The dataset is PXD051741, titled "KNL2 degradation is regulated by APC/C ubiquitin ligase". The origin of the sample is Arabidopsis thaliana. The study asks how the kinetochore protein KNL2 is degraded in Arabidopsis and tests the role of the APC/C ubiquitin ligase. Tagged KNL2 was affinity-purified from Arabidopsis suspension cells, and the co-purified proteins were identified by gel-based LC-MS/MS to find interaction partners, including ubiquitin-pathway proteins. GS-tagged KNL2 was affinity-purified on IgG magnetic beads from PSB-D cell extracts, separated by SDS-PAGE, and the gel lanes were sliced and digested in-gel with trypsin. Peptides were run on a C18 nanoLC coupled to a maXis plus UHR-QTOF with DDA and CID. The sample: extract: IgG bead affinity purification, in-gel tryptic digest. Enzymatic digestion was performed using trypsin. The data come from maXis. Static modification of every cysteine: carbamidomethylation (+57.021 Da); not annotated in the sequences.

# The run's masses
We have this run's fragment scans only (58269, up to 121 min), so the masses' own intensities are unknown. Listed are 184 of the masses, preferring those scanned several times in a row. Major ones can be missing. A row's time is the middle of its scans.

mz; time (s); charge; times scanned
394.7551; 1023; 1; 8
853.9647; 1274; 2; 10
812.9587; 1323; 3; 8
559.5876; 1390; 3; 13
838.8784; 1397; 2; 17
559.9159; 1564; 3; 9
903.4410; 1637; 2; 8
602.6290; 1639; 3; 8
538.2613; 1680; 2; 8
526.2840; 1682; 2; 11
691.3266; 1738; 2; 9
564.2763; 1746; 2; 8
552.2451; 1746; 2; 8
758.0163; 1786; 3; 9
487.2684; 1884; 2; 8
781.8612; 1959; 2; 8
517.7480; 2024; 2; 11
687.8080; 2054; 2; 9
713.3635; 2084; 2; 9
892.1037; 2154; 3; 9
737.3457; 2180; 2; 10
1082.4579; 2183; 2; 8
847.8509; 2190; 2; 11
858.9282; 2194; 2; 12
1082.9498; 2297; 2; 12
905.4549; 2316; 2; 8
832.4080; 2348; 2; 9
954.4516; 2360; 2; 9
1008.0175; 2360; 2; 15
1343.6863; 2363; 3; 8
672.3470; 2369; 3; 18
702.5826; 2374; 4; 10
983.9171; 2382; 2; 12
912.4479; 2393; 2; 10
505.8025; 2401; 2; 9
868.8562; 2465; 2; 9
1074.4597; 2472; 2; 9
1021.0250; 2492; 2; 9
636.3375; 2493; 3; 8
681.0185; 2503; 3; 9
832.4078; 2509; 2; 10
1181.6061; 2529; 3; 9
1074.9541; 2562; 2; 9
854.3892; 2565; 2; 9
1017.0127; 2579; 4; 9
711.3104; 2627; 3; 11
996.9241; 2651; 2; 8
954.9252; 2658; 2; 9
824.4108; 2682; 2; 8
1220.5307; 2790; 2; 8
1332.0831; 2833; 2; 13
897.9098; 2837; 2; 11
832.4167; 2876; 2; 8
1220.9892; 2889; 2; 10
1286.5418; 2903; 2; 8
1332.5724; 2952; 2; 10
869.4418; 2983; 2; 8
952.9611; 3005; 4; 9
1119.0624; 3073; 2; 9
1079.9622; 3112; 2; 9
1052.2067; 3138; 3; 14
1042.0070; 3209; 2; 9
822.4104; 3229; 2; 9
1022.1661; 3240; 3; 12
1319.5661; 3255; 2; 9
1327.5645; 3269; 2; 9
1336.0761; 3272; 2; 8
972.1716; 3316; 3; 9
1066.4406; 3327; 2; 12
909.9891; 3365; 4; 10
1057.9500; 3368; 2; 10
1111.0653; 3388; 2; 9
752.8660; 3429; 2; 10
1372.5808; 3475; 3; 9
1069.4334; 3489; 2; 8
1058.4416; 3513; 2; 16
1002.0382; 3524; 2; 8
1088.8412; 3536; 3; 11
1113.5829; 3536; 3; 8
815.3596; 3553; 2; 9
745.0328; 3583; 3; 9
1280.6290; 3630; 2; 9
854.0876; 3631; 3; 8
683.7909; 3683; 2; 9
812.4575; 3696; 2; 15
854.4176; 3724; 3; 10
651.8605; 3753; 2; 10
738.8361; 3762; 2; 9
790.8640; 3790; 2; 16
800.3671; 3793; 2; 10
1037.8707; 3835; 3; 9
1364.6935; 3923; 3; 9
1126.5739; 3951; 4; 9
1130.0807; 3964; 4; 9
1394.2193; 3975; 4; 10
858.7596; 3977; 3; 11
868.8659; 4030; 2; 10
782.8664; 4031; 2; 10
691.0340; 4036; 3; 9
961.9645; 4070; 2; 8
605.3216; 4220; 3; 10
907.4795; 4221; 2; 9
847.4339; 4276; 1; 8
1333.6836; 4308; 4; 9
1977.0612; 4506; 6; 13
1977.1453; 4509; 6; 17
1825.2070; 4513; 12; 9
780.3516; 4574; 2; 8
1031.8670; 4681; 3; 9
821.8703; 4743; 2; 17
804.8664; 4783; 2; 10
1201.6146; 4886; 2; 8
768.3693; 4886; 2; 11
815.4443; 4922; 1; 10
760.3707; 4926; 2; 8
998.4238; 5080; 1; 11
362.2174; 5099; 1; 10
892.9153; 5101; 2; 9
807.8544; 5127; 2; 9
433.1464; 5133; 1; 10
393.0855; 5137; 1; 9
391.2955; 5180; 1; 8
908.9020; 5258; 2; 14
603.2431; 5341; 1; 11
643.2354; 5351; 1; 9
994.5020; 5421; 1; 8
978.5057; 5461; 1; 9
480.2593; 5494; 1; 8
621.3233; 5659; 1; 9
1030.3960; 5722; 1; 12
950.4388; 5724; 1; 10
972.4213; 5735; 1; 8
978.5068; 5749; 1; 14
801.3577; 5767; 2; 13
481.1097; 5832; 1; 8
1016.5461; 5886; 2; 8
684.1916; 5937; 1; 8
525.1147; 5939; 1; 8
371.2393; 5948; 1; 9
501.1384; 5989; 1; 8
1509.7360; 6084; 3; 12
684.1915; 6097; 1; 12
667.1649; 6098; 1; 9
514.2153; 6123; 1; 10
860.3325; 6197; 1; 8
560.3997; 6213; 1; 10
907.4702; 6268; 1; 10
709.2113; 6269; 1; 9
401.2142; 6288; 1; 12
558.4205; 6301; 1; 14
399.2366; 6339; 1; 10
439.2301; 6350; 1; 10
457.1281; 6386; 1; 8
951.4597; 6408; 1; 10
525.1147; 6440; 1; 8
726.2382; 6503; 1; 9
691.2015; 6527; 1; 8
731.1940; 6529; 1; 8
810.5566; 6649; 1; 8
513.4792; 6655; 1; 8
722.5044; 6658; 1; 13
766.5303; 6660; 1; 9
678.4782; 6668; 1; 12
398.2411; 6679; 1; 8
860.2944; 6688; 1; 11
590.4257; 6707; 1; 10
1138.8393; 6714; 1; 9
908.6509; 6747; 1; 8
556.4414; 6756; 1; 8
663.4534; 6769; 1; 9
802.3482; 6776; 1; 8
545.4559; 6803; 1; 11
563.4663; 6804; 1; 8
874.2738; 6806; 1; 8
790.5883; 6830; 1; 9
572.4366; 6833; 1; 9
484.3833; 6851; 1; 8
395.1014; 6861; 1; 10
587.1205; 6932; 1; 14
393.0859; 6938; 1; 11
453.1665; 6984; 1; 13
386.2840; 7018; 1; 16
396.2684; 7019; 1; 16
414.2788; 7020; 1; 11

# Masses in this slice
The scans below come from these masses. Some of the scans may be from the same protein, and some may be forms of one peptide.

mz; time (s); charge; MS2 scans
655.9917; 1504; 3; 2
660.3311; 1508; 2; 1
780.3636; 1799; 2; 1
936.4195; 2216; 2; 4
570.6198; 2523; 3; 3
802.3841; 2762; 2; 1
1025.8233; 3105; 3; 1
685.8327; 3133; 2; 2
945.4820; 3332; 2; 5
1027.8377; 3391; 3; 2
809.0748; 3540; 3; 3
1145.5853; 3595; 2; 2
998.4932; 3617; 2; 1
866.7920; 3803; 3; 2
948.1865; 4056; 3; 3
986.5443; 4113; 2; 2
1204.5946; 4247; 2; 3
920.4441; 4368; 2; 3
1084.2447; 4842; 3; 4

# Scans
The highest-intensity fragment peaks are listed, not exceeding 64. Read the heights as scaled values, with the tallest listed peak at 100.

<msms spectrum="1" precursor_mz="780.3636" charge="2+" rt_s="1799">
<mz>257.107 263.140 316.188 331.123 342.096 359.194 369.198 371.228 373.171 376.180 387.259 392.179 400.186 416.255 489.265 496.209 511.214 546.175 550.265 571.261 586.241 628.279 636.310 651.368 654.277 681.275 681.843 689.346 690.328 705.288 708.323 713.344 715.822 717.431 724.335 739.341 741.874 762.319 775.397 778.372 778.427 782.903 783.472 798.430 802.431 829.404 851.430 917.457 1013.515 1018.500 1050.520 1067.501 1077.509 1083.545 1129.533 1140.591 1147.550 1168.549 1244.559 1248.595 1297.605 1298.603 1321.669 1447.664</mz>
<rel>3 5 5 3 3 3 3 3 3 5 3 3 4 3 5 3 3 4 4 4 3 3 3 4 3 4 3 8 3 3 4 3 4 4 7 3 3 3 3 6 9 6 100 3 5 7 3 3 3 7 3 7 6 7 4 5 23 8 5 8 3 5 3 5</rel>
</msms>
Ions assigned:
| m/z | ion |
|---|---|
| 1168.549 | b11 |
| 1067.501 | b10 |
| 263.140 | b2 |
| 550.265 | y5 |
| 392.179 | b3 |
| 690.328 | y13-NH3++ |
| 1297.605 | y12 |
| 851.430 | y8 |
Interpretation: YVETSESLTGTMNK (90%)
From: Tr-type G domain-containing protein (AXX17_At5g10290, A0A178UR52)

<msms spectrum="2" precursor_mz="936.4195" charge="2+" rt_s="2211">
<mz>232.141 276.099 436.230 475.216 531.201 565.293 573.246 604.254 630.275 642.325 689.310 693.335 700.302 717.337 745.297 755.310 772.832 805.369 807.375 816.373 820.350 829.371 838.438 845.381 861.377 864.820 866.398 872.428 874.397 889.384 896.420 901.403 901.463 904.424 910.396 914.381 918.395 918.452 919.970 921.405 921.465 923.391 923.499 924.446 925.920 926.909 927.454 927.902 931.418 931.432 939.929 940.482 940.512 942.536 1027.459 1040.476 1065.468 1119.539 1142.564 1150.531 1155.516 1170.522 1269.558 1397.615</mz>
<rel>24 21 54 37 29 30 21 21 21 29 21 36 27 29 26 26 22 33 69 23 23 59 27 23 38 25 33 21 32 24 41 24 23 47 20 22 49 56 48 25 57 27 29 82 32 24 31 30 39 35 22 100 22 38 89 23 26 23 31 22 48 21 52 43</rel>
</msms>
Ions assigned:
| m/z | ion |
|---|---|
| 1027.459 | y9 |
| 807.375 | y7 |
| 829.371 | y14++ |
| 436.230 | y4 |
| 1269.558 | y11 |
| 1155.516 | y10 |
| 904.424 | precursor-CH4SO++ |
| 1397.615 | y12 |
| 475.216 | b4 |
| 693.335 | y6 |
| 927.902 | precursor-NH3++ |
| 700.302 | b6-NH3 |
| 1065.468 | b9 |
| 232.141 | y2 |
| 845.381 | b7 |
| 772.832 | y13++ |
Interpretation: DVLM[+15.9949]QNQGYNEQGFGR (99%)
From: Flowering time control protein FY (FY, Q6NLV4)

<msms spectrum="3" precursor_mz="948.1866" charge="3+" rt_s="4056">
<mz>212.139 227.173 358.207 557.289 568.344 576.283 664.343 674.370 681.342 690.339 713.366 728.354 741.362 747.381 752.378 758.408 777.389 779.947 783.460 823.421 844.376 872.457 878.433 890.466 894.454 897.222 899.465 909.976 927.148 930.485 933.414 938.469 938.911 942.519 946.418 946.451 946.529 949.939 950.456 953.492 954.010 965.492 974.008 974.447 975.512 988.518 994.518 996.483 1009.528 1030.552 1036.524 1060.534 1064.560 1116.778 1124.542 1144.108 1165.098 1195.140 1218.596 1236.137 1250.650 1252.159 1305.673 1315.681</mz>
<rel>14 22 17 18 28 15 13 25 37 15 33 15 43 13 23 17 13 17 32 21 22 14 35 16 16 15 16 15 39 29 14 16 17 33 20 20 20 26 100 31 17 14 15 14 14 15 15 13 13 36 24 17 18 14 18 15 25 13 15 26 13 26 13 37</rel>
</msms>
Ions assigned:
| m/z | ion |
|---|---|
| 681.342 | y7 |
| 1030.552 | y24++ |
| 942.519 | precursor-NH3+++ |
| 783.460 | b7 |
| 1252.159 | y28++ |
| 1036.524 | y12 |
| 752.378 | y8 |
| 227.173 | b2 |
| 823.421 | y9 |
| 894.454 | y10 |
| 1144.108 | y26++ |
| 974.008 | y23++ |
| 909.976 | y22++ |
| 965.492 | y11 |
Interpretation: IIIDTNLLQATAGIGVAAAAAAAAPGGSAHR (90%)
From: Mitogen-activated protein kinase 20 (MPK20, Q9SJG9)

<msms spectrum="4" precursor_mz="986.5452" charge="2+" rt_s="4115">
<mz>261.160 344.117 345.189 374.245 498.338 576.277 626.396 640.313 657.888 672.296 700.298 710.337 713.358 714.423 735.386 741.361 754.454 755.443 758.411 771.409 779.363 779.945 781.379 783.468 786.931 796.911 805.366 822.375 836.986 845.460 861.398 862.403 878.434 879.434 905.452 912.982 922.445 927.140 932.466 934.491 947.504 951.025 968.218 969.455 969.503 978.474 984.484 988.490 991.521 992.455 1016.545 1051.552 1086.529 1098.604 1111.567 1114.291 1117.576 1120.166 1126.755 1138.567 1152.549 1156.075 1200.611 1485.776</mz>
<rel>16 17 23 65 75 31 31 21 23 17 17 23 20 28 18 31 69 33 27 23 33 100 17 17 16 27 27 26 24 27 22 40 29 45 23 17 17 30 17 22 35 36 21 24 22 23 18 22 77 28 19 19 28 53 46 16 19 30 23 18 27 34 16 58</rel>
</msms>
Ions assigned:
| m/z | ion |
|---|---|
| 498.338 | y4 |
| 754.454 | y6 |
| 374.245 | b3 |
| 1098.604 | y9 |
| 626.396 | y5 |
| 261.160 | b2 |
Interpretation: IFLINCLCAIQQPLLR (90%)
From: Conserved oligomeric Golgi complex subunit 6 (AXX17_At1g32370, A0A178WML0)

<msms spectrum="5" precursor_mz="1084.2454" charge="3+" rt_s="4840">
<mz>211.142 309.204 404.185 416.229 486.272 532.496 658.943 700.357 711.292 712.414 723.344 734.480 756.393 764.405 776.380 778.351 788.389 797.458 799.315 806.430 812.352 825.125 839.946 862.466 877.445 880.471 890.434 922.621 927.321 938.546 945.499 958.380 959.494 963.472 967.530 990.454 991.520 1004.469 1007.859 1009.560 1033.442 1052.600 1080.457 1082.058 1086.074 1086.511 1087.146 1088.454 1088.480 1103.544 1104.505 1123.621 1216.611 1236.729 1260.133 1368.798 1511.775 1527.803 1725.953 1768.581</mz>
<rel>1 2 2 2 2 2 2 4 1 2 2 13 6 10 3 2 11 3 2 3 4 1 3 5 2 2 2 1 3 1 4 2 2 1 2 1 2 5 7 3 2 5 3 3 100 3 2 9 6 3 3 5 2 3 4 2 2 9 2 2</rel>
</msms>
Ions assigned:
| m/z | ion |
|---|---|
| 734.480 | b7 |
| 788.389 | y7 |
| 764.405 | y14++ |
| 1527.803 | y14 |
| 1004.469 | y9 |
| 1086.511 | y10-NH3 |
| 1103.544 | y10 |
| 1082.058 | y19++ |
| 1216.611 | y11 |
| 404.185 | y3 |
Interpretation: VLPPITLPADAFPDYIPITIVDTPSSIDNR (90%)
From: Mitochondrial Rho GTPase 2 (MIRO2, F4J0W4)

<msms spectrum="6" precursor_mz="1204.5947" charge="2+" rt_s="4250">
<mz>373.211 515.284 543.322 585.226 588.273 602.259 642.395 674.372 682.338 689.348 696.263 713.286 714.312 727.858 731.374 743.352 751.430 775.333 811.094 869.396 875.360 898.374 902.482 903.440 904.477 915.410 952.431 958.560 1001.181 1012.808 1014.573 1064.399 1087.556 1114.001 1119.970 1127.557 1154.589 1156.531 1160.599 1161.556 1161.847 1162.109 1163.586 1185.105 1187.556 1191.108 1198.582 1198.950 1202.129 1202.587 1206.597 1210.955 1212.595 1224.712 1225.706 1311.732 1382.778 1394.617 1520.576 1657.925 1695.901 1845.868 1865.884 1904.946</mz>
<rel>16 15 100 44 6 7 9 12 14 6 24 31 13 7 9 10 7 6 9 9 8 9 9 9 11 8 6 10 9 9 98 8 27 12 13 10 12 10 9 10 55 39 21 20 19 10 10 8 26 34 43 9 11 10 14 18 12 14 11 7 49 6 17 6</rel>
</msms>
Ions assigned:
| m/z | ion |
|---|---|
| 543.322 | y5 |
| 1014.573 | y10 |
| 1695.901 | y17 |
| 585.226 | b5 |
| 713.286 | b6 |
| 696.263 | b6-NH3 |
| 1311.732 | y13 |
| 1865.884 | b18 |
| 1225.706 | y12 isotope |
| 1394.617 | b13 |
| 1382.778 | y14 |
| 1224.712 | y12 |
| 642.395 | y6 |
| 602.259 | internal PDNFQ |
Interpretation: [-17.0265]-QPDNFQPSEASPIPGAFVPGLTR (90%)
From: Flowering time control protein FY (FY, Q6NLV4)

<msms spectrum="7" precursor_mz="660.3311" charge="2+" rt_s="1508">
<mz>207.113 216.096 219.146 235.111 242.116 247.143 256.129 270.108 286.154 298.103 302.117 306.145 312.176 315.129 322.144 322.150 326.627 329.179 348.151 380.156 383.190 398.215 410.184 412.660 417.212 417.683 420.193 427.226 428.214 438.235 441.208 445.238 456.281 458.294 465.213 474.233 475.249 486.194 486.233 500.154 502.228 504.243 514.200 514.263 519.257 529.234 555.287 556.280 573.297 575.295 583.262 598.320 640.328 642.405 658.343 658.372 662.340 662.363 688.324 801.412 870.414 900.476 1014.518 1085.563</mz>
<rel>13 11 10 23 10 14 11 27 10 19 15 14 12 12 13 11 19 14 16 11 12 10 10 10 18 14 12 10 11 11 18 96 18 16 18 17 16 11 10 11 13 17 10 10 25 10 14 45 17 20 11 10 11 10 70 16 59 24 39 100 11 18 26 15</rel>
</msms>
Ions assigned:
| m/z | ion |
|---|---|
| 801.412 | y8 |
| 445.238 | y5 |
| 556.280 | y6-NH3 |
| 688.324 | y7 |
| 1014.518 | y10 |
| 519.257 | b5 |
| 235.111 | b2 |
| 900.476 | y9 |
| 573.297 | y6 |
| 1085.563 | y11 |
| 306.145 | b3 |
| 555.287 | y6-H2O |
| 207.113 | a2 |
| 502.228 | b5-NH3 |
| 420.193 | b4 |
| 428.214 | y5-NH3 |
| 427.226 | y5-H2O |
Interpretation: YAANVIDQPGGSK (99%)
From: Mitochondrial Rho GTPase 2 (MIRO2, F4J0W4)

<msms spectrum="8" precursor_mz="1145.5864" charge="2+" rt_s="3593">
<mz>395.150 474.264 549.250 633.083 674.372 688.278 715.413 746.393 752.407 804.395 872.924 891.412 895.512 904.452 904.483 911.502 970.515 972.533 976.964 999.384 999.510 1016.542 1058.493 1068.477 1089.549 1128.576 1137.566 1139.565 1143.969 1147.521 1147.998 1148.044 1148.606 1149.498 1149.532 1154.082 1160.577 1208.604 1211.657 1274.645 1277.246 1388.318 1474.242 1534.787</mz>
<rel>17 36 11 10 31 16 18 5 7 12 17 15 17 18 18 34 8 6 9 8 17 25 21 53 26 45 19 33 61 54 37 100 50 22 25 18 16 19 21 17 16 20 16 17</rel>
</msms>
Ions assigned:
| m/z | ion |
|---|---|
| 474.264 | y4 |
| 1089.549 | y10 |
| 1016.542 | b9 |
| 715.413 | y6 |
| 999.510 | b9-NH3 |
| 1534.787 | y14 |
| 1274.645 | y12 |
| 1160.577 | y11 |
Interpretation: ALQINSEFLNAADSTQIALDR (90%)
From: Conserved oligomeric Golgi complex subunit 6 (AXX17_At1g32370, A0A178WML0)

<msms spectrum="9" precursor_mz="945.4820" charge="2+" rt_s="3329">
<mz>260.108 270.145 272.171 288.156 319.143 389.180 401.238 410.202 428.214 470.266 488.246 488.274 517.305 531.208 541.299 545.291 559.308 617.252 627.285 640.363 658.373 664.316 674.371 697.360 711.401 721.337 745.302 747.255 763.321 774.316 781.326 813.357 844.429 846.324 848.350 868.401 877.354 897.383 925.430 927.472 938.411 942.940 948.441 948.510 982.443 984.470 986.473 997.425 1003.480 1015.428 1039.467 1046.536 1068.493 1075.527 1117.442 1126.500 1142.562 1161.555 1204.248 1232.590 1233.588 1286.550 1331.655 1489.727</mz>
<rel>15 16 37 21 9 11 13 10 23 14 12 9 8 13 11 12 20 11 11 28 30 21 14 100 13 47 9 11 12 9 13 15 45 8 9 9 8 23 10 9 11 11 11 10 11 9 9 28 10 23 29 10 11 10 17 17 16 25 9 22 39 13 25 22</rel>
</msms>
Ions assigned:
| m/z | ion |
|---|---|
| 697.360 | y6 |
| 844.429 | y7 |
| 272.171 | y2 |
| 658.373 | b7 |
| 640.363 | b7-H2O |
| 1331.655 | y12 |
| 1161.555 | y10 |
| 1232.590 | y11 |
| 1489.727 | y14 |
| 288.156 | b3 |
| 559.308 | b6 |
| 270.145 | b3-H2O |
| 401.238 | b4 |
| 711.401 | b8-H2O |
| 541.299 | b6-H2O |
| 1046.536 | b11 |
| 488.274 | b5 |
| 927.472 | b10-H2O |
Interpretation: SSLISAVASETFPDNVPR (99%)
From: Mitochondrial Rho GTPase 2 (MIRO2, F4J0W4)

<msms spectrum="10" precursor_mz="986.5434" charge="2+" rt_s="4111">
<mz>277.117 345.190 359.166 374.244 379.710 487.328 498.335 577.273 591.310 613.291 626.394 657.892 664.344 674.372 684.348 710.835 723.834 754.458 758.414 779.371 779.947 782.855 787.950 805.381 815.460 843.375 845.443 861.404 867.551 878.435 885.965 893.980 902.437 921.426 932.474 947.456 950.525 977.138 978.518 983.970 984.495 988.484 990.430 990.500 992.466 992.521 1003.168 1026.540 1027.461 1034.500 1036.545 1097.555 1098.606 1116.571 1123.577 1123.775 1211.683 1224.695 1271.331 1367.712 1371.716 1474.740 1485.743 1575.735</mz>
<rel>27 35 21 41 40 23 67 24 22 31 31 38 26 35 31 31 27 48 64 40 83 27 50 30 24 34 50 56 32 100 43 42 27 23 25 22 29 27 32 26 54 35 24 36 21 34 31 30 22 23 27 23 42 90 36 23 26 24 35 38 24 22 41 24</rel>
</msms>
The same precursor as scan 4 and at about the same time. The peaks in common include scan 4's b3, y4, y5, y6 and y9.
Ions assigned:
| m/z | ion |
|---|---|
| 498.335 | y4 |
| 754.458 | y6 |
| 1098.606 | y9 |
| 374.244 | b3 |
| 1485.743 | y12 |
| 867.551 | y7 |
| 626.394 | y5 |
| 1211.683 | y10 |
| 1371.716 | y11 |
| 487.328 | b4 |
| 1034.500 | b8 |
| 1474.740 | b12 |
Interpretation: IFLINCLCAIQQPLLR (99%)
From: Conserved oligomeric Golgi complex subunit 6 (AXX17_At1g32370, A0A178WML0)

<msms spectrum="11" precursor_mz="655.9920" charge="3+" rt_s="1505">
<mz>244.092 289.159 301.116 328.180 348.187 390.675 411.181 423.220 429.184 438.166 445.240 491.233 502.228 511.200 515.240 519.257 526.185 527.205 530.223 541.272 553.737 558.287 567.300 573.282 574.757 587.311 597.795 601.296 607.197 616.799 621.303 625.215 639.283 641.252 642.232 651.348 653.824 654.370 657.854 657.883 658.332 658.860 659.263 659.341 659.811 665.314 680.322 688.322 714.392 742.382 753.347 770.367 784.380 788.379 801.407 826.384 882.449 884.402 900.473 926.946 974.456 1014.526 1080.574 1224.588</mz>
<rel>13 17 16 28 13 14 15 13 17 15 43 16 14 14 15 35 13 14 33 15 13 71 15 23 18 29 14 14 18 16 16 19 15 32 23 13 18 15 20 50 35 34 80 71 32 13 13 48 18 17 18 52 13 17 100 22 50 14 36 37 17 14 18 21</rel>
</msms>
Ions assigned:
| m/z | ion |
|---|---|
| 801.407 | y8 |
| 688.322 | y7 |
| 445.240 | y5 |
| 900.473 | y9 |
| 1014.526 | y10 |
| 784.380 | y8-NH3 |
| 348.187 | y4 |
Interpretation: ATMGERYAANVIDQPGGSK picked at isotope +1 (80%)
From: Mitochondrial Rho GTPase 2 (MIRO2, F4J0W4), if the peptide is right
Likely co-fragmented peptide: LSIQYHPDKNPDPEANK, 3+, precursor 655.99. Ions: y5 558.287, b6 742.382, y7 770.367, y11 1224.588

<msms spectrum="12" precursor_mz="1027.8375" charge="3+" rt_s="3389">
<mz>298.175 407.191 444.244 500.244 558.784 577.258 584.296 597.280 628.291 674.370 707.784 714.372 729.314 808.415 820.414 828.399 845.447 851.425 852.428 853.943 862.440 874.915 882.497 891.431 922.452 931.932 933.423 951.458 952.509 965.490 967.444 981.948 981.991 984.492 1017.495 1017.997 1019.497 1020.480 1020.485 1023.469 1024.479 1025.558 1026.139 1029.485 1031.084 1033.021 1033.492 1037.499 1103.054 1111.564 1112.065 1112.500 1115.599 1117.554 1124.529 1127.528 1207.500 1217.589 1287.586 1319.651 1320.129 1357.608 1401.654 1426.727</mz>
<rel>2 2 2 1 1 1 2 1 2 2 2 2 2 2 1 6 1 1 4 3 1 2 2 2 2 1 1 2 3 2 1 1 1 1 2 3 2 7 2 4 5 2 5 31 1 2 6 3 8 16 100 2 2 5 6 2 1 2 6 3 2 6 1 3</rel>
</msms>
Ions assigned:
| m/z | ion |
|---|---|
| 1020.480 | y10-NH3 |
| 828.399 | y16++ |
| 1287.586 | y12 |
| 1124.529 | y11 |
| 1037.499 | y10 |
| 1426.727 | b14 |
| 1319.651 | y26++ |
| 952.509 | b10 |
| 1127.528 | y22-H2O++ |
| 298.175 | b3-H2O |
| 444.244 | b4 |
| 1019.497 | y10-H2O |
| 808.415 | y8 |
| 922.452 | y9 |
Interpretation: TTLQPTPAAAVDM[+15.9949]LPTVAYSDNPSTSFAAK (90%)
From: Flowering time control protein FY (FY, Q6NLV4)

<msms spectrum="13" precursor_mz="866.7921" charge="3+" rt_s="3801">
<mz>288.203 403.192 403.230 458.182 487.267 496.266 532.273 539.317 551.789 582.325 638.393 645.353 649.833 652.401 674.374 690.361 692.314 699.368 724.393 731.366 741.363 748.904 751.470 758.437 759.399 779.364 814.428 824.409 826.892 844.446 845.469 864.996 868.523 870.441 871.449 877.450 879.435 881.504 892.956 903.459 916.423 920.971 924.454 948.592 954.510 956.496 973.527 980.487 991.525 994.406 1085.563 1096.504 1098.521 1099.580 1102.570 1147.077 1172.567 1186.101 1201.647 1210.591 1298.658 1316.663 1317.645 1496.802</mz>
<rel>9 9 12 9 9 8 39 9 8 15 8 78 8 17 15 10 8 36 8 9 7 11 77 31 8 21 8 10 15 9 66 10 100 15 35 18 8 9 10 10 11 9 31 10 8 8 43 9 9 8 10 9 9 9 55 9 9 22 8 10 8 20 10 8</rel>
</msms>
Ions assigned:
| m/z | ion |
|---|---|
| 645.353 | y5 |
| 751.470 | b7 |
| 845.469 | y7 |
| 1102.570 | y9 |
| 973.527 | y8 |
| 532.273 | y4 |
| 699.368 | b13++ |
| 924.454 | y16++ |
| 758.437 | y6 |
| 1186.101 | y21++ |
| 1316.663 | y11 |
| 877.450 | b16++ |
| 582.325 | b11-H2O++ |
| 403.230 | y3 |
| 748.904 | b14++ |
| 690.361 | b13-H2O++ |
| 920.971 | b17++ |
| 288.203 | y2 |
| 487.267 | y8++ |
| 1147.077 | b21-H2O++ |
| 551.789 | y9++ |
| 956.496 | y8-NH3 |
| 649.833 | y11-H2O++ |
| 1201.647 | y10 |
| 1496.802 | b14 |
| 638.393 | b6 |
| 1298.658 | y11-H2O |
Interpretation: VKPELALPVM[+15.9949]STDVEQSILEDLR (99%)
From: Transcription initiation factor TFIID subunit 5 (TAF5, Q6S7B0)

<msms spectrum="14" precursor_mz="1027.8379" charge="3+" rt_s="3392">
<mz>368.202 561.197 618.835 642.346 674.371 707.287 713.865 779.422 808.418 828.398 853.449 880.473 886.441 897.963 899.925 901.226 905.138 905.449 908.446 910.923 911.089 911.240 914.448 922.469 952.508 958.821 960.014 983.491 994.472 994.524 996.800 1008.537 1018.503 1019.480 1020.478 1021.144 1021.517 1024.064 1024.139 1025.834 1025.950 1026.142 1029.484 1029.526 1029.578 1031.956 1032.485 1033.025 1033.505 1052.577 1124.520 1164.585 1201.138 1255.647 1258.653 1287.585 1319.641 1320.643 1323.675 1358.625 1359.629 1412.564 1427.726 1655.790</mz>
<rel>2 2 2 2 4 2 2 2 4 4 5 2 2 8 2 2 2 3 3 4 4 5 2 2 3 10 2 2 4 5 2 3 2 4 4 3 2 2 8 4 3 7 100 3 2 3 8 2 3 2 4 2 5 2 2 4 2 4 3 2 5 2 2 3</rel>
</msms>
Same precursor as scan 12 and at about the same time. Shared peaks include that scan's b10, y8, y9, y11, y12, y16++ and y26++.
Ions assigned:
| m/z | ion |
|---|---|
| 828.398 | y16++ |
| 1124.520 | y11 |
| 808.418 | y8 |
| 1020.478 | y10-H2O isotope |
| 1019.480 | y10-H2O |
| 1287.585 | y12 |
| 1655.790 | y16 |
| 952.508 | b10 |
| 1319.641 | y26++ |
| 922.469 | y9 |
| 642.346 | b6 |
| 1358.625 | y13 |
Interpretation: TTLQPTPAAAVDM[+15.9949]LPTVAYSDNPSTSFAAK (90%)
From: Flowering time control protein FY (FY, Q6NLV4)

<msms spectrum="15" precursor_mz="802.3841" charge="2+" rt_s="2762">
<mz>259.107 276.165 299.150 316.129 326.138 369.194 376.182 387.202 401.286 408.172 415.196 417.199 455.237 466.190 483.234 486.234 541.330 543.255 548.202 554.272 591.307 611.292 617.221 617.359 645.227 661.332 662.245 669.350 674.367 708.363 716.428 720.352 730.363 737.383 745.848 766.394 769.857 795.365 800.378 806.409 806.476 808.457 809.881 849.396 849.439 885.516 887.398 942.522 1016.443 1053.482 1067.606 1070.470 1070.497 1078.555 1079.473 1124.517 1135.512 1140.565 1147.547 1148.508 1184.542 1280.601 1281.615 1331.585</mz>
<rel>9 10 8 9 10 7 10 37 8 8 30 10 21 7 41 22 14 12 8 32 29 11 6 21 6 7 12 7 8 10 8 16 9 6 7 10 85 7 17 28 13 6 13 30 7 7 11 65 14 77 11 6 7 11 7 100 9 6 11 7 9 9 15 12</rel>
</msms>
Ions assigned:
| m/z | ion |
|---|---|
| 942.522 | y8 |
| 617.359 | y5 |
| 662.245 | b6 |
| 548.202 | b5 |
| 401.286 | y3 |
| 716.428 | y6 |
| 745.848 | y13++ |
Interpretation: LGDM[+15.9949]DNPEVSELLR (90%)
From: Conserved oligomeric Golgi complex subunit 6 (AXX17_At1g32370, A0A178WML0)

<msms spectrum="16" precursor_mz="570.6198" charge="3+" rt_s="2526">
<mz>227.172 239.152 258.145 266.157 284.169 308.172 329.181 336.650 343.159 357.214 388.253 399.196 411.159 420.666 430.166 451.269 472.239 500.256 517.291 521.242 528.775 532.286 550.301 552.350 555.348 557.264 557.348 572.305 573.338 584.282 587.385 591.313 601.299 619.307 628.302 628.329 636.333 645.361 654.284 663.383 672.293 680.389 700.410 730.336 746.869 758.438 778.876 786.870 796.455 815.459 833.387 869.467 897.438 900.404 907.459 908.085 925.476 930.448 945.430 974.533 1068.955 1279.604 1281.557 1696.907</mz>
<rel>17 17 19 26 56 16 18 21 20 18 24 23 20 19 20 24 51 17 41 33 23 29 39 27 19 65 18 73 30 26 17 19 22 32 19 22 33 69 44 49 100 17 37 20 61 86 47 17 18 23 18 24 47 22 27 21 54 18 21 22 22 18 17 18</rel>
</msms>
Ions assigned:
| m/z | ion |
|---|---|
| 672.293 | y6 |
| 645.361 | b6-H2O |
| 557.264 | y5 |
| 284.169 | y2 |
| 925.476 | b8 |
| 663.383 | b6 |
| 654.284 | y6-H2O |
| 550.301 | b5 |
| 532.286 | b5-H2O |
| 907.459 | b8-H2O |
| 399.196 | y3 |
| 900.404 | y8 |
| 336.650 | y6++ |
| 411.159 | internal SADH |
| 308.172 | internal VHA |
Interpretation: ELVHALFDIDSADHK (99%)
From: Conserved oligomeric Golgi complex subunit 6 (AXX17_At1g32370, A0A178WML0)

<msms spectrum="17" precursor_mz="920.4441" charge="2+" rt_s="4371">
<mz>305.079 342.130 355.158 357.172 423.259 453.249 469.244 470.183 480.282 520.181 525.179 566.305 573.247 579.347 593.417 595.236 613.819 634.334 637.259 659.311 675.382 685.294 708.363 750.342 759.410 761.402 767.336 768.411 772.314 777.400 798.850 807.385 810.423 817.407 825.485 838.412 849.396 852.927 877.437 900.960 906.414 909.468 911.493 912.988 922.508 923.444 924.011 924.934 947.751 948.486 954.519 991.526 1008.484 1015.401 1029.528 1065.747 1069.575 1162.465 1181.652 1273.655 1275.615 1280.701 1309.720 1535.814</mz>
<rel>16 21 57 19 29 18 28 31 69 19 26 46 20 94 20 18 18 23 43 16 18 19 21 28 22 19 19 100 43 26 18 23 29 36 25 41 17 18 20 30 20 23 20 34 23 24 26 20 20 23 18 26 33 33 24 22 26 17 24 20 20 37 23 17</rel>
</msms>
Ions assigned:
| m/z | ion |
|---|---|
| 768.411 | y13++ |
| 579.347 | y5 |
| 480.282 | y4 |
| 355.158 | internal PEQ |
| 772.314 | b6 |
| 817.407 | y14-NH3++ |
| 1015.401 | b8 |
| 470.183 | internal DPEQ |
| 423.259 | y3 |
| 825.485 | y7 |
| 1181.652 | y10 |
| 1309.720 | y11 |
| 759.410 | y13-H2O++ |
| 342.130 | internal DPE |
| 595.236 | b5-CH4SO |
| 954.519 | y8 |
| 1535.814 | y13 |
| 1162.465 | b9 |
| 305.079 | b2 |
Interpretation: [+42.0106]-M[+15.9949]DPEQINEFVVGYLK (99%)
From: Transcription initiation factor TFIID subunit 5 (TAF5, Q6S7B0)

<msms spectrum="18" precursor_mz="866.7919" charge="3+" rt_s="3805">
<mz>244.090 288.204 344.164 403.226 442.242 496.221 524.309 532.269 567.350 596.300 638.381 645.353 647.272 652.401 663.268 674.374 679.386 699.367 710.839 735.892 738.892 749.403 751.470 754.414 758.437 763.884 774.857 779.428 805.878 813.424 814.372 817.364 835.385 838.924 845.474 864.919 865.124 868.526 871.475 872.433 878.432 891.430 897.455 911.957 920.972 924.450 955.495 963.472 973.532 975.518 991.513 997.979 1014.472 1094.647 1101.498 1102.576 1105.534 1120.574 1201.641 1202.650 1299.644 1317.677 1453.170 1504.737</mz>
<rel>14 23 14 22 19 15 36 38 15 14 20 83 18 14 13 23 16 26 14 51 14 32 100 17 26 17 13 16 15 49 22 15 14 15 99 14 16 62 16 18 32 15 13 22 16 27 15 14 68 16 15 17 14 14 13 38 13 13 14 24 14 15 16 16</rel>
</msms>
The same precursor as scan 13 and at about the same time. Shared peaks include that scan's y4, y5, y6, y7, y8, y9, y10 and y16++.
Ions assigned:
| m/z | ion |
|---|---|
| 751.470 | b7 |
| 845.474 | y7 |
| 645.353 | y5 |
| 973.532 | y8 |
| 813.424 | b15++ |
| 1102.576 | y9 |
| 532.269 | y4 |
| 524.309 | internal PELAL |
| 924.450 | y16++ |
| 699.367 | b13++ |
| 758.437 | y6 |
| 288.204 | y2 |
| 911.957 | b17-H2O++ |
| 403.226 | y3 |
| 638.381 | b6 |
| 647.272 | internal PVM[+15.9949]STD |
| 1504.737 | y13 |
| 920.972 | b17++ |
| 567.350 | b5 |
| 1094.647 | b10 |
| 344.164 | internal PVM[+15.9949] |
| 1299.644 | y11-NH3 |
| 1201.641 | y10 |
Interpretation: VKPELALPVM[+15.9949]STDVEQSILEDLR (99%)
From: Transcription initiation factor TFIID subunit 5 (TAF5, Q6S7B0)

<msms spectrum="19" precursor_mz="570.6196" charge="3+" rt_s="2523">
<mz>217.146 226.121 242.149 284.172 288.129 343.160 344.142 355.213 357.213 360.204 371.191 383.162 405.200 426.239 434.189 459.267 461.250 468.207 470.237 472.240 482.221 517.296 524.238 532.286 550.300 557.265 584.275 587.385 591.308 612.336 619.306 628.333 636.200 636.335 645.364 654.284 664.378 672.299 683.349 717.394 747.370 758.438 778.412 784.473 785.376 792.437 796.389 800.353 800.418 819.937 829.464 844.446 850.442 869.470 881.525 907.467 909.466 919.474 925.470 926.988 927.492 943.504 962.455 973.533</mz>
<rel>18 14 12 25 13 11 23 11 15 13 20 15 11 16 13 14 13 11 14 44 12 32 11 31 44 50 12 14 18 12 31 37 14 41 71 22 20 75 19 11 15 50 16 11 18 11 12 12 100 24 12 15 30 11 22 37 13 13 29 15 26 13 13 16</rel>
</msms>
The same precursor as scan 16 and at about the same time. Recurring here: scan 16's b5, b8, y2, y5 and y6.
Ions assigned:
| m/z | ion |
|---|---|
| 672.299 | y6 |
| 645.364 | b6-H2O |
| 557.265 | y5 |
| 550.300 | b5 |
| 907.467 | b8-H2O |
| 532.286 | b5-H2O |
| 925.470 | b8 |
| 284.172 | y2 |
| 344.142 | internal DID |
| 654.284 | y6-H2O |
| 785.376 | y7 |
| 470.237 | y4 |
| 461.250 | b4-H2O |
| 524.238 | y9++ |
| 792.437 | b7-H2O |
Interpretation: ELVHALFDIDSADHK (99%)
From: Conserved oligomeric Golgi complex subunit 6 (AXX17_At1g32370, A0A178WML0)

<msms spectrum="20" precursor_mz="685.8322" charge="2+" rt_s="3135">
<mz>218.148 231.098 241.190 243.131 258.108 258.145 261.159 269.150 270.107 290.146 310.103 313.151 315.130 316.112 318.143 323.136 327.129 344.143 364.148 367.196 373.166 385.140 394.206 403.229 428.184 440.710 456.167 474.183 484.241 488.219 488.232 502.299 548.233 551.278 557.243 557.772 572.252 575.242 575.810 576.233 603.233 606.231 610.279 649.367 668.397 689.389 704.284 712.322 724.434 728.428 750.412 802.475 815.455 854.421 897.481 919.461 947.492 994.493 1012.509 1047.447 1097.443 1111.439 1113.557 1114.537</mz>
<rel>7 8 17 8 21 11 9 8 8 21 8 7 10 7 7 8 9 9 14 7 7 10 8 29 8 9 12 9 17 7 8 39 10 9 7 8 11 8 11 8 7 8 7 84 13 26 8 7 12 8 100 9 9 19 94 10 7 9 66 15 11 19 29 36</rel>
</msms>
Ions assigned:
| m/z | ion |
|---|---|
| 750.412 | y6 |
| 897.481 | y7 |
| 649.367 | y5 |
| 1012.509 | y8 |
| 502.299 | y4 |
| 403.229 | y3 |
| 1113.557 | y9 |
| 258.108 | b3 |
| 290.146 | y2 |
| 364.148 | internal TDF |
| 456.167 | b5-H2O |
| 474.183 | b5 |
| 994.493 | y8-H2O |
| 704.284 | b7-H2O |
| 231.098 | internal ET |
| 367.196 | y6-NH3++ |
Interpretation: AGETDFTFVLDR (99%)
From: Conserved oligomeric Golgi complex subunit 6 (AXX17_At1g32370, A0A178WML0)

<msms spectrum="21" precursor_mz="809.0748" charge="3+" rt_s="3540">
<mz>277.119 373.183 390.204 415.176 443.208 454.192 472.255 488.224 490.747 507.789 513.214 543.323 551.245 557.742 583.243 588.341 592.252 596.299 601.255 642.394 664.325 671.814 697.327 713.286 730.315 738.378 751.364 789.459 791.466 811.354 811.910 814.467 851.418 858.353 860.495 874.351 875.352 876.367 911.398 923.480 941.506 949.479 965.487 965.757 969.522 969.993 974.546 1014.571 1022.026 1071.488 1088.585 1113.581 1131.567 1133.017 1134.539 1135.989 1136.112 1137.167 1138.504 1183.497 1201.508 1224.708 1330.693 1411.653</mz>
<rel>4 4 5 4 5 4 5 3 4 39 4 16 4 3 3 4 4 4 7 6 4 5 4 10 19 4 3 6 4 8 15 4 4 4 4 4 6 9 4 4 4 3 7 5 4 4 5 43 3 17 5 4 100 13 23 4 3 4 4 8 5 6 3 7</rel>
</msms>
Against scan 6, the neutral mass is about 17.03 Da heavier. The peaks in common include that scan's y5, y6, y10 and y12. Moved by the same mass: scan 6's b6 to 730.315, b13 to 1411.653.
Ions assigned:
| m/z | ion |
|---|---|
| 1014.571 | y10 |
| 507.789 | y10++ |
| 730.315 | b6 |
| 543.323 | y5 |
| 713.286 | b6-NH3 |
| 1183.497 | b11-H2O |
| 1411.653 | b13 |
| 642.394 | y6 |
| 789.459 | y7 |
| 1224.708 | y12 |
| 1201.508 | b11 |
| 472.255 | internal PGAFV |
| 860.495 | y8 |
Interpretation: QPDNFQPSEASPIPGAFVPGLTR (90%)
From: Flowering time control protein FY (FY, Q6NLV4)

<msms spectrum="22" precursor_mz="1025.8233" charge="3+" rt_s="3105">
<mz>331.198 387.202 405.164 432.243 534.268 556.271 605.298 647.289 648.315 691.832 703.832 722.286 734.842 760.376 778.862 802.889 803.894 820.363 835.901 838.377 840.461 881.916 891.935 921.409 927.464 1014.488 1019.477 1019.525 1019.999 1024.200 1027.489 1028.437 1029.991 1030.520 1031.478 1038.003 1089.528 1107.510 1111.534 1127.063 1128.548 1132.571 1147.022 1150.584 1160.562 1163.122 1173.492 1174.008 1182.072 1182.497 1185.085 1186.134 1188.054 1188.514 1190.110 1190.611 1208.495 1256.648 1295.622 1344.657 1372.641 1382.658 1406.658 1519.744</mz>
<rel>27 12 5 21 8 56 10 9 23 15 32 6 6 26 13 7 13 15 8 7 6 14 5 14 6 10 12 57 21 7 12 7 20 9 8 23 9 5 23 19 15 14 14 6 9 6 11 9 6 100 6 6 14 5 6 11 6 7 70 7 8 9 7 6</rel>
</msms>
Ions assigned:
| m/z | ion |
|---|---|
| 1295.622 | y12 |
| 556.271 | y10++ |
| 331.198 | y3 |
| 648.315 | y12++ |
| 1111.534 | y10 |
| 432.243 | y4 |
| 820.363 | b8 |
| 1128.548 | y22++ |
| 691.832 | y13++ |
| 921.409 | b9 |
| 778.862 | y15++ |
| 1014.488 | y9 |
| 1382.658 | y13 |
| 1406.658 | b14 |
| 1519.744 | b15 |
| 1185.085 | y23++ |
| 927.464 | y18++ |
| 891.935 | y17++ |
| 405.164 | b4 |
| 1107.510 | b11 |
Interpretation: TSTDSSQLTSVDALLSSSPSPPQNNETPSK (99%)
From: Conserved oligomeric Golgi complex subunit 6 (AXX17_At1g32370, A0A178WML0)

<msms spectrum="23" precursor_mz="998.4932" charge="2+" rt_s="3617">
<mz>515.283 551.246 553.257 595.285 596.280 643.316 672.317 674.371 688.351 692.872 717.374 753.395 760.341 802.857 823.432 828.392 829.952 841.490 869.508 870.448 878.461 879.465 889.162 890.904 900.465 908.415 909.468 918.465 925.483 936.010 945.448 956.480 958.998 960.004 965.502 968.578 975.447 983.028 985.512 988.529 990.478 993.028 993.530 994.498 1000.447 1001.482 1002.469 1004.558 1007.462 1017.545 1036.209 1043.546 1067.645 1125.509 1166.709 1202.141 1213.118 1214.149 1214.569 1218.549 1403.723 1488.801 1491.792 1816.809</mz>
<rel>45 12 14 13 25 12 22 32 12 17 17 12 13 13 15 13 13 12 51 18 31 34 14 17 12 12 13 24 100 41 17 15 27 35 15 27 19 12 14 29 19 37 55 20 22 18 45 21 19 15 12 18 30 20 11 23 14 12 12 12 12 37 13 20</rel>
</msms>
Ions assigned: none
Interpretation: unknown

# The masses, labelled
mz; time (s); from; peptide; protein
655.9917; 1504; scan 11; ATMGERYAANVIDQPGGSK picked at isotope +1 (uncertain); MIRO2, if the peptide is right
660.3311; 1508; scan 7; YAANVIDQPGGSK; MIRO2
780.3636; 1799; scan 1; YVETSESLTGTMNK; Tr-type G domain-containing protein (A0A178UR52)
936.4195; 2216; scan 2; DVLM[+15.9949]QNQGYNEQGFGR; FY
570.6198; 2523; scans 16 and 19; ELVHALFDIDSADHK; Conserved oligomeric Golgi complex subunit 6 (A0A178WML0)
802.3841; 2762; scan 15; LGDM[+15.9949]DNPEVSELLR; Conserved oligomeric Golgi complex subunit 6 (A0A178WML0)
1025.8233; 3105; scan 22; TSTDSSQLTSVDALLSSSPSPPQNNETPSK; Conserved oligomeric Golgi complex subunit 6 (A0A178WML0)
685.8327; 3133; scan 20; AGETDFTFVLDR; Conserved oligomeric Golgi complex subunit 6 (A0A178WML0)
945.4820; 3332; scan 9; SSLISAVASETFPDNVPR; MIRO2
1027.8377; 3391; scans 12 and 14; TTLQPTPAAAVDM[+15.9949]LPTVAYSDNPSTSFAAK; FY
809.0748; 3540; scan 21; QPDNFQPSEASPIPGAFVPGLTR; FY
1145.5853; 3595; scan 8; ALQINSEFLNAADSTQIALDR; Conserved oligomeric Golgi complex subunit 6 (A0A178WML0)
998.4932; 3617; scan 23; unassigned; -
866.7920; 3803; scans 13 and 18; VKPELALPVM[+15.9949]STDVEQSILEDLR; TAF5
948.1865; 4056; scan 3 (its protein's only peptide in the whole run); IIIDTNLLQATAGIGVAAAAAAAAPGGSAHR; MPK20 (rests on one peptide)
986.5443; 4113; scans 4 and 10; IFLINCLCAIQQPLLR; Conserved oligomeric Golgi complex subunit 6 (A0A178WML0)
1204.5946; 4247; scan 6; [-17.0265]-QPDNFQPSEASPIPGAFVPGLTR; FY
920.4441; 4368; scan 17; [+42.0106]-M[+15.9949]DPEQINEFVVGYLK; TAF5
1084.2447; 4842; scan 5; VLPPITLPADAFPDYIPITIVDTPSSIDNR; MIRO2

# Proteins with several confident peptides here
- Scans 2, 6, 12, 14 and 21: 3 peptides of Flowering time control protein FY (FY, Q6NLV4). These scans cover residues 84-113 and 415-453 of its 647 residues.
- Scans 4, 8, 10, 15, 16, 19, 20 and 22: 6 peptides of Conserved oligomeric Golgi complex subunit 6 (AXX17_At1g32370, A0A178WML0). These scans cover residues 58-78, 209-222, 297-311, 325-336 and 493-538 of its 680 residues.
- Scans 5, 7 and 9: 3 peptides of Mitochondrial Rho GTPase 2 (MIRO2, F4J0W4). These scans cover residues 28-75 and 462-474 of its 643 residues. Scan 11 may belong here too.
- Scans 13, 17 and 18: 2 peptides of Transcription initiation factor TFIID subunit 5 (TAF5, Q6S7B0). These scans cover residues 1-15 and 308-330 of its 669 residues.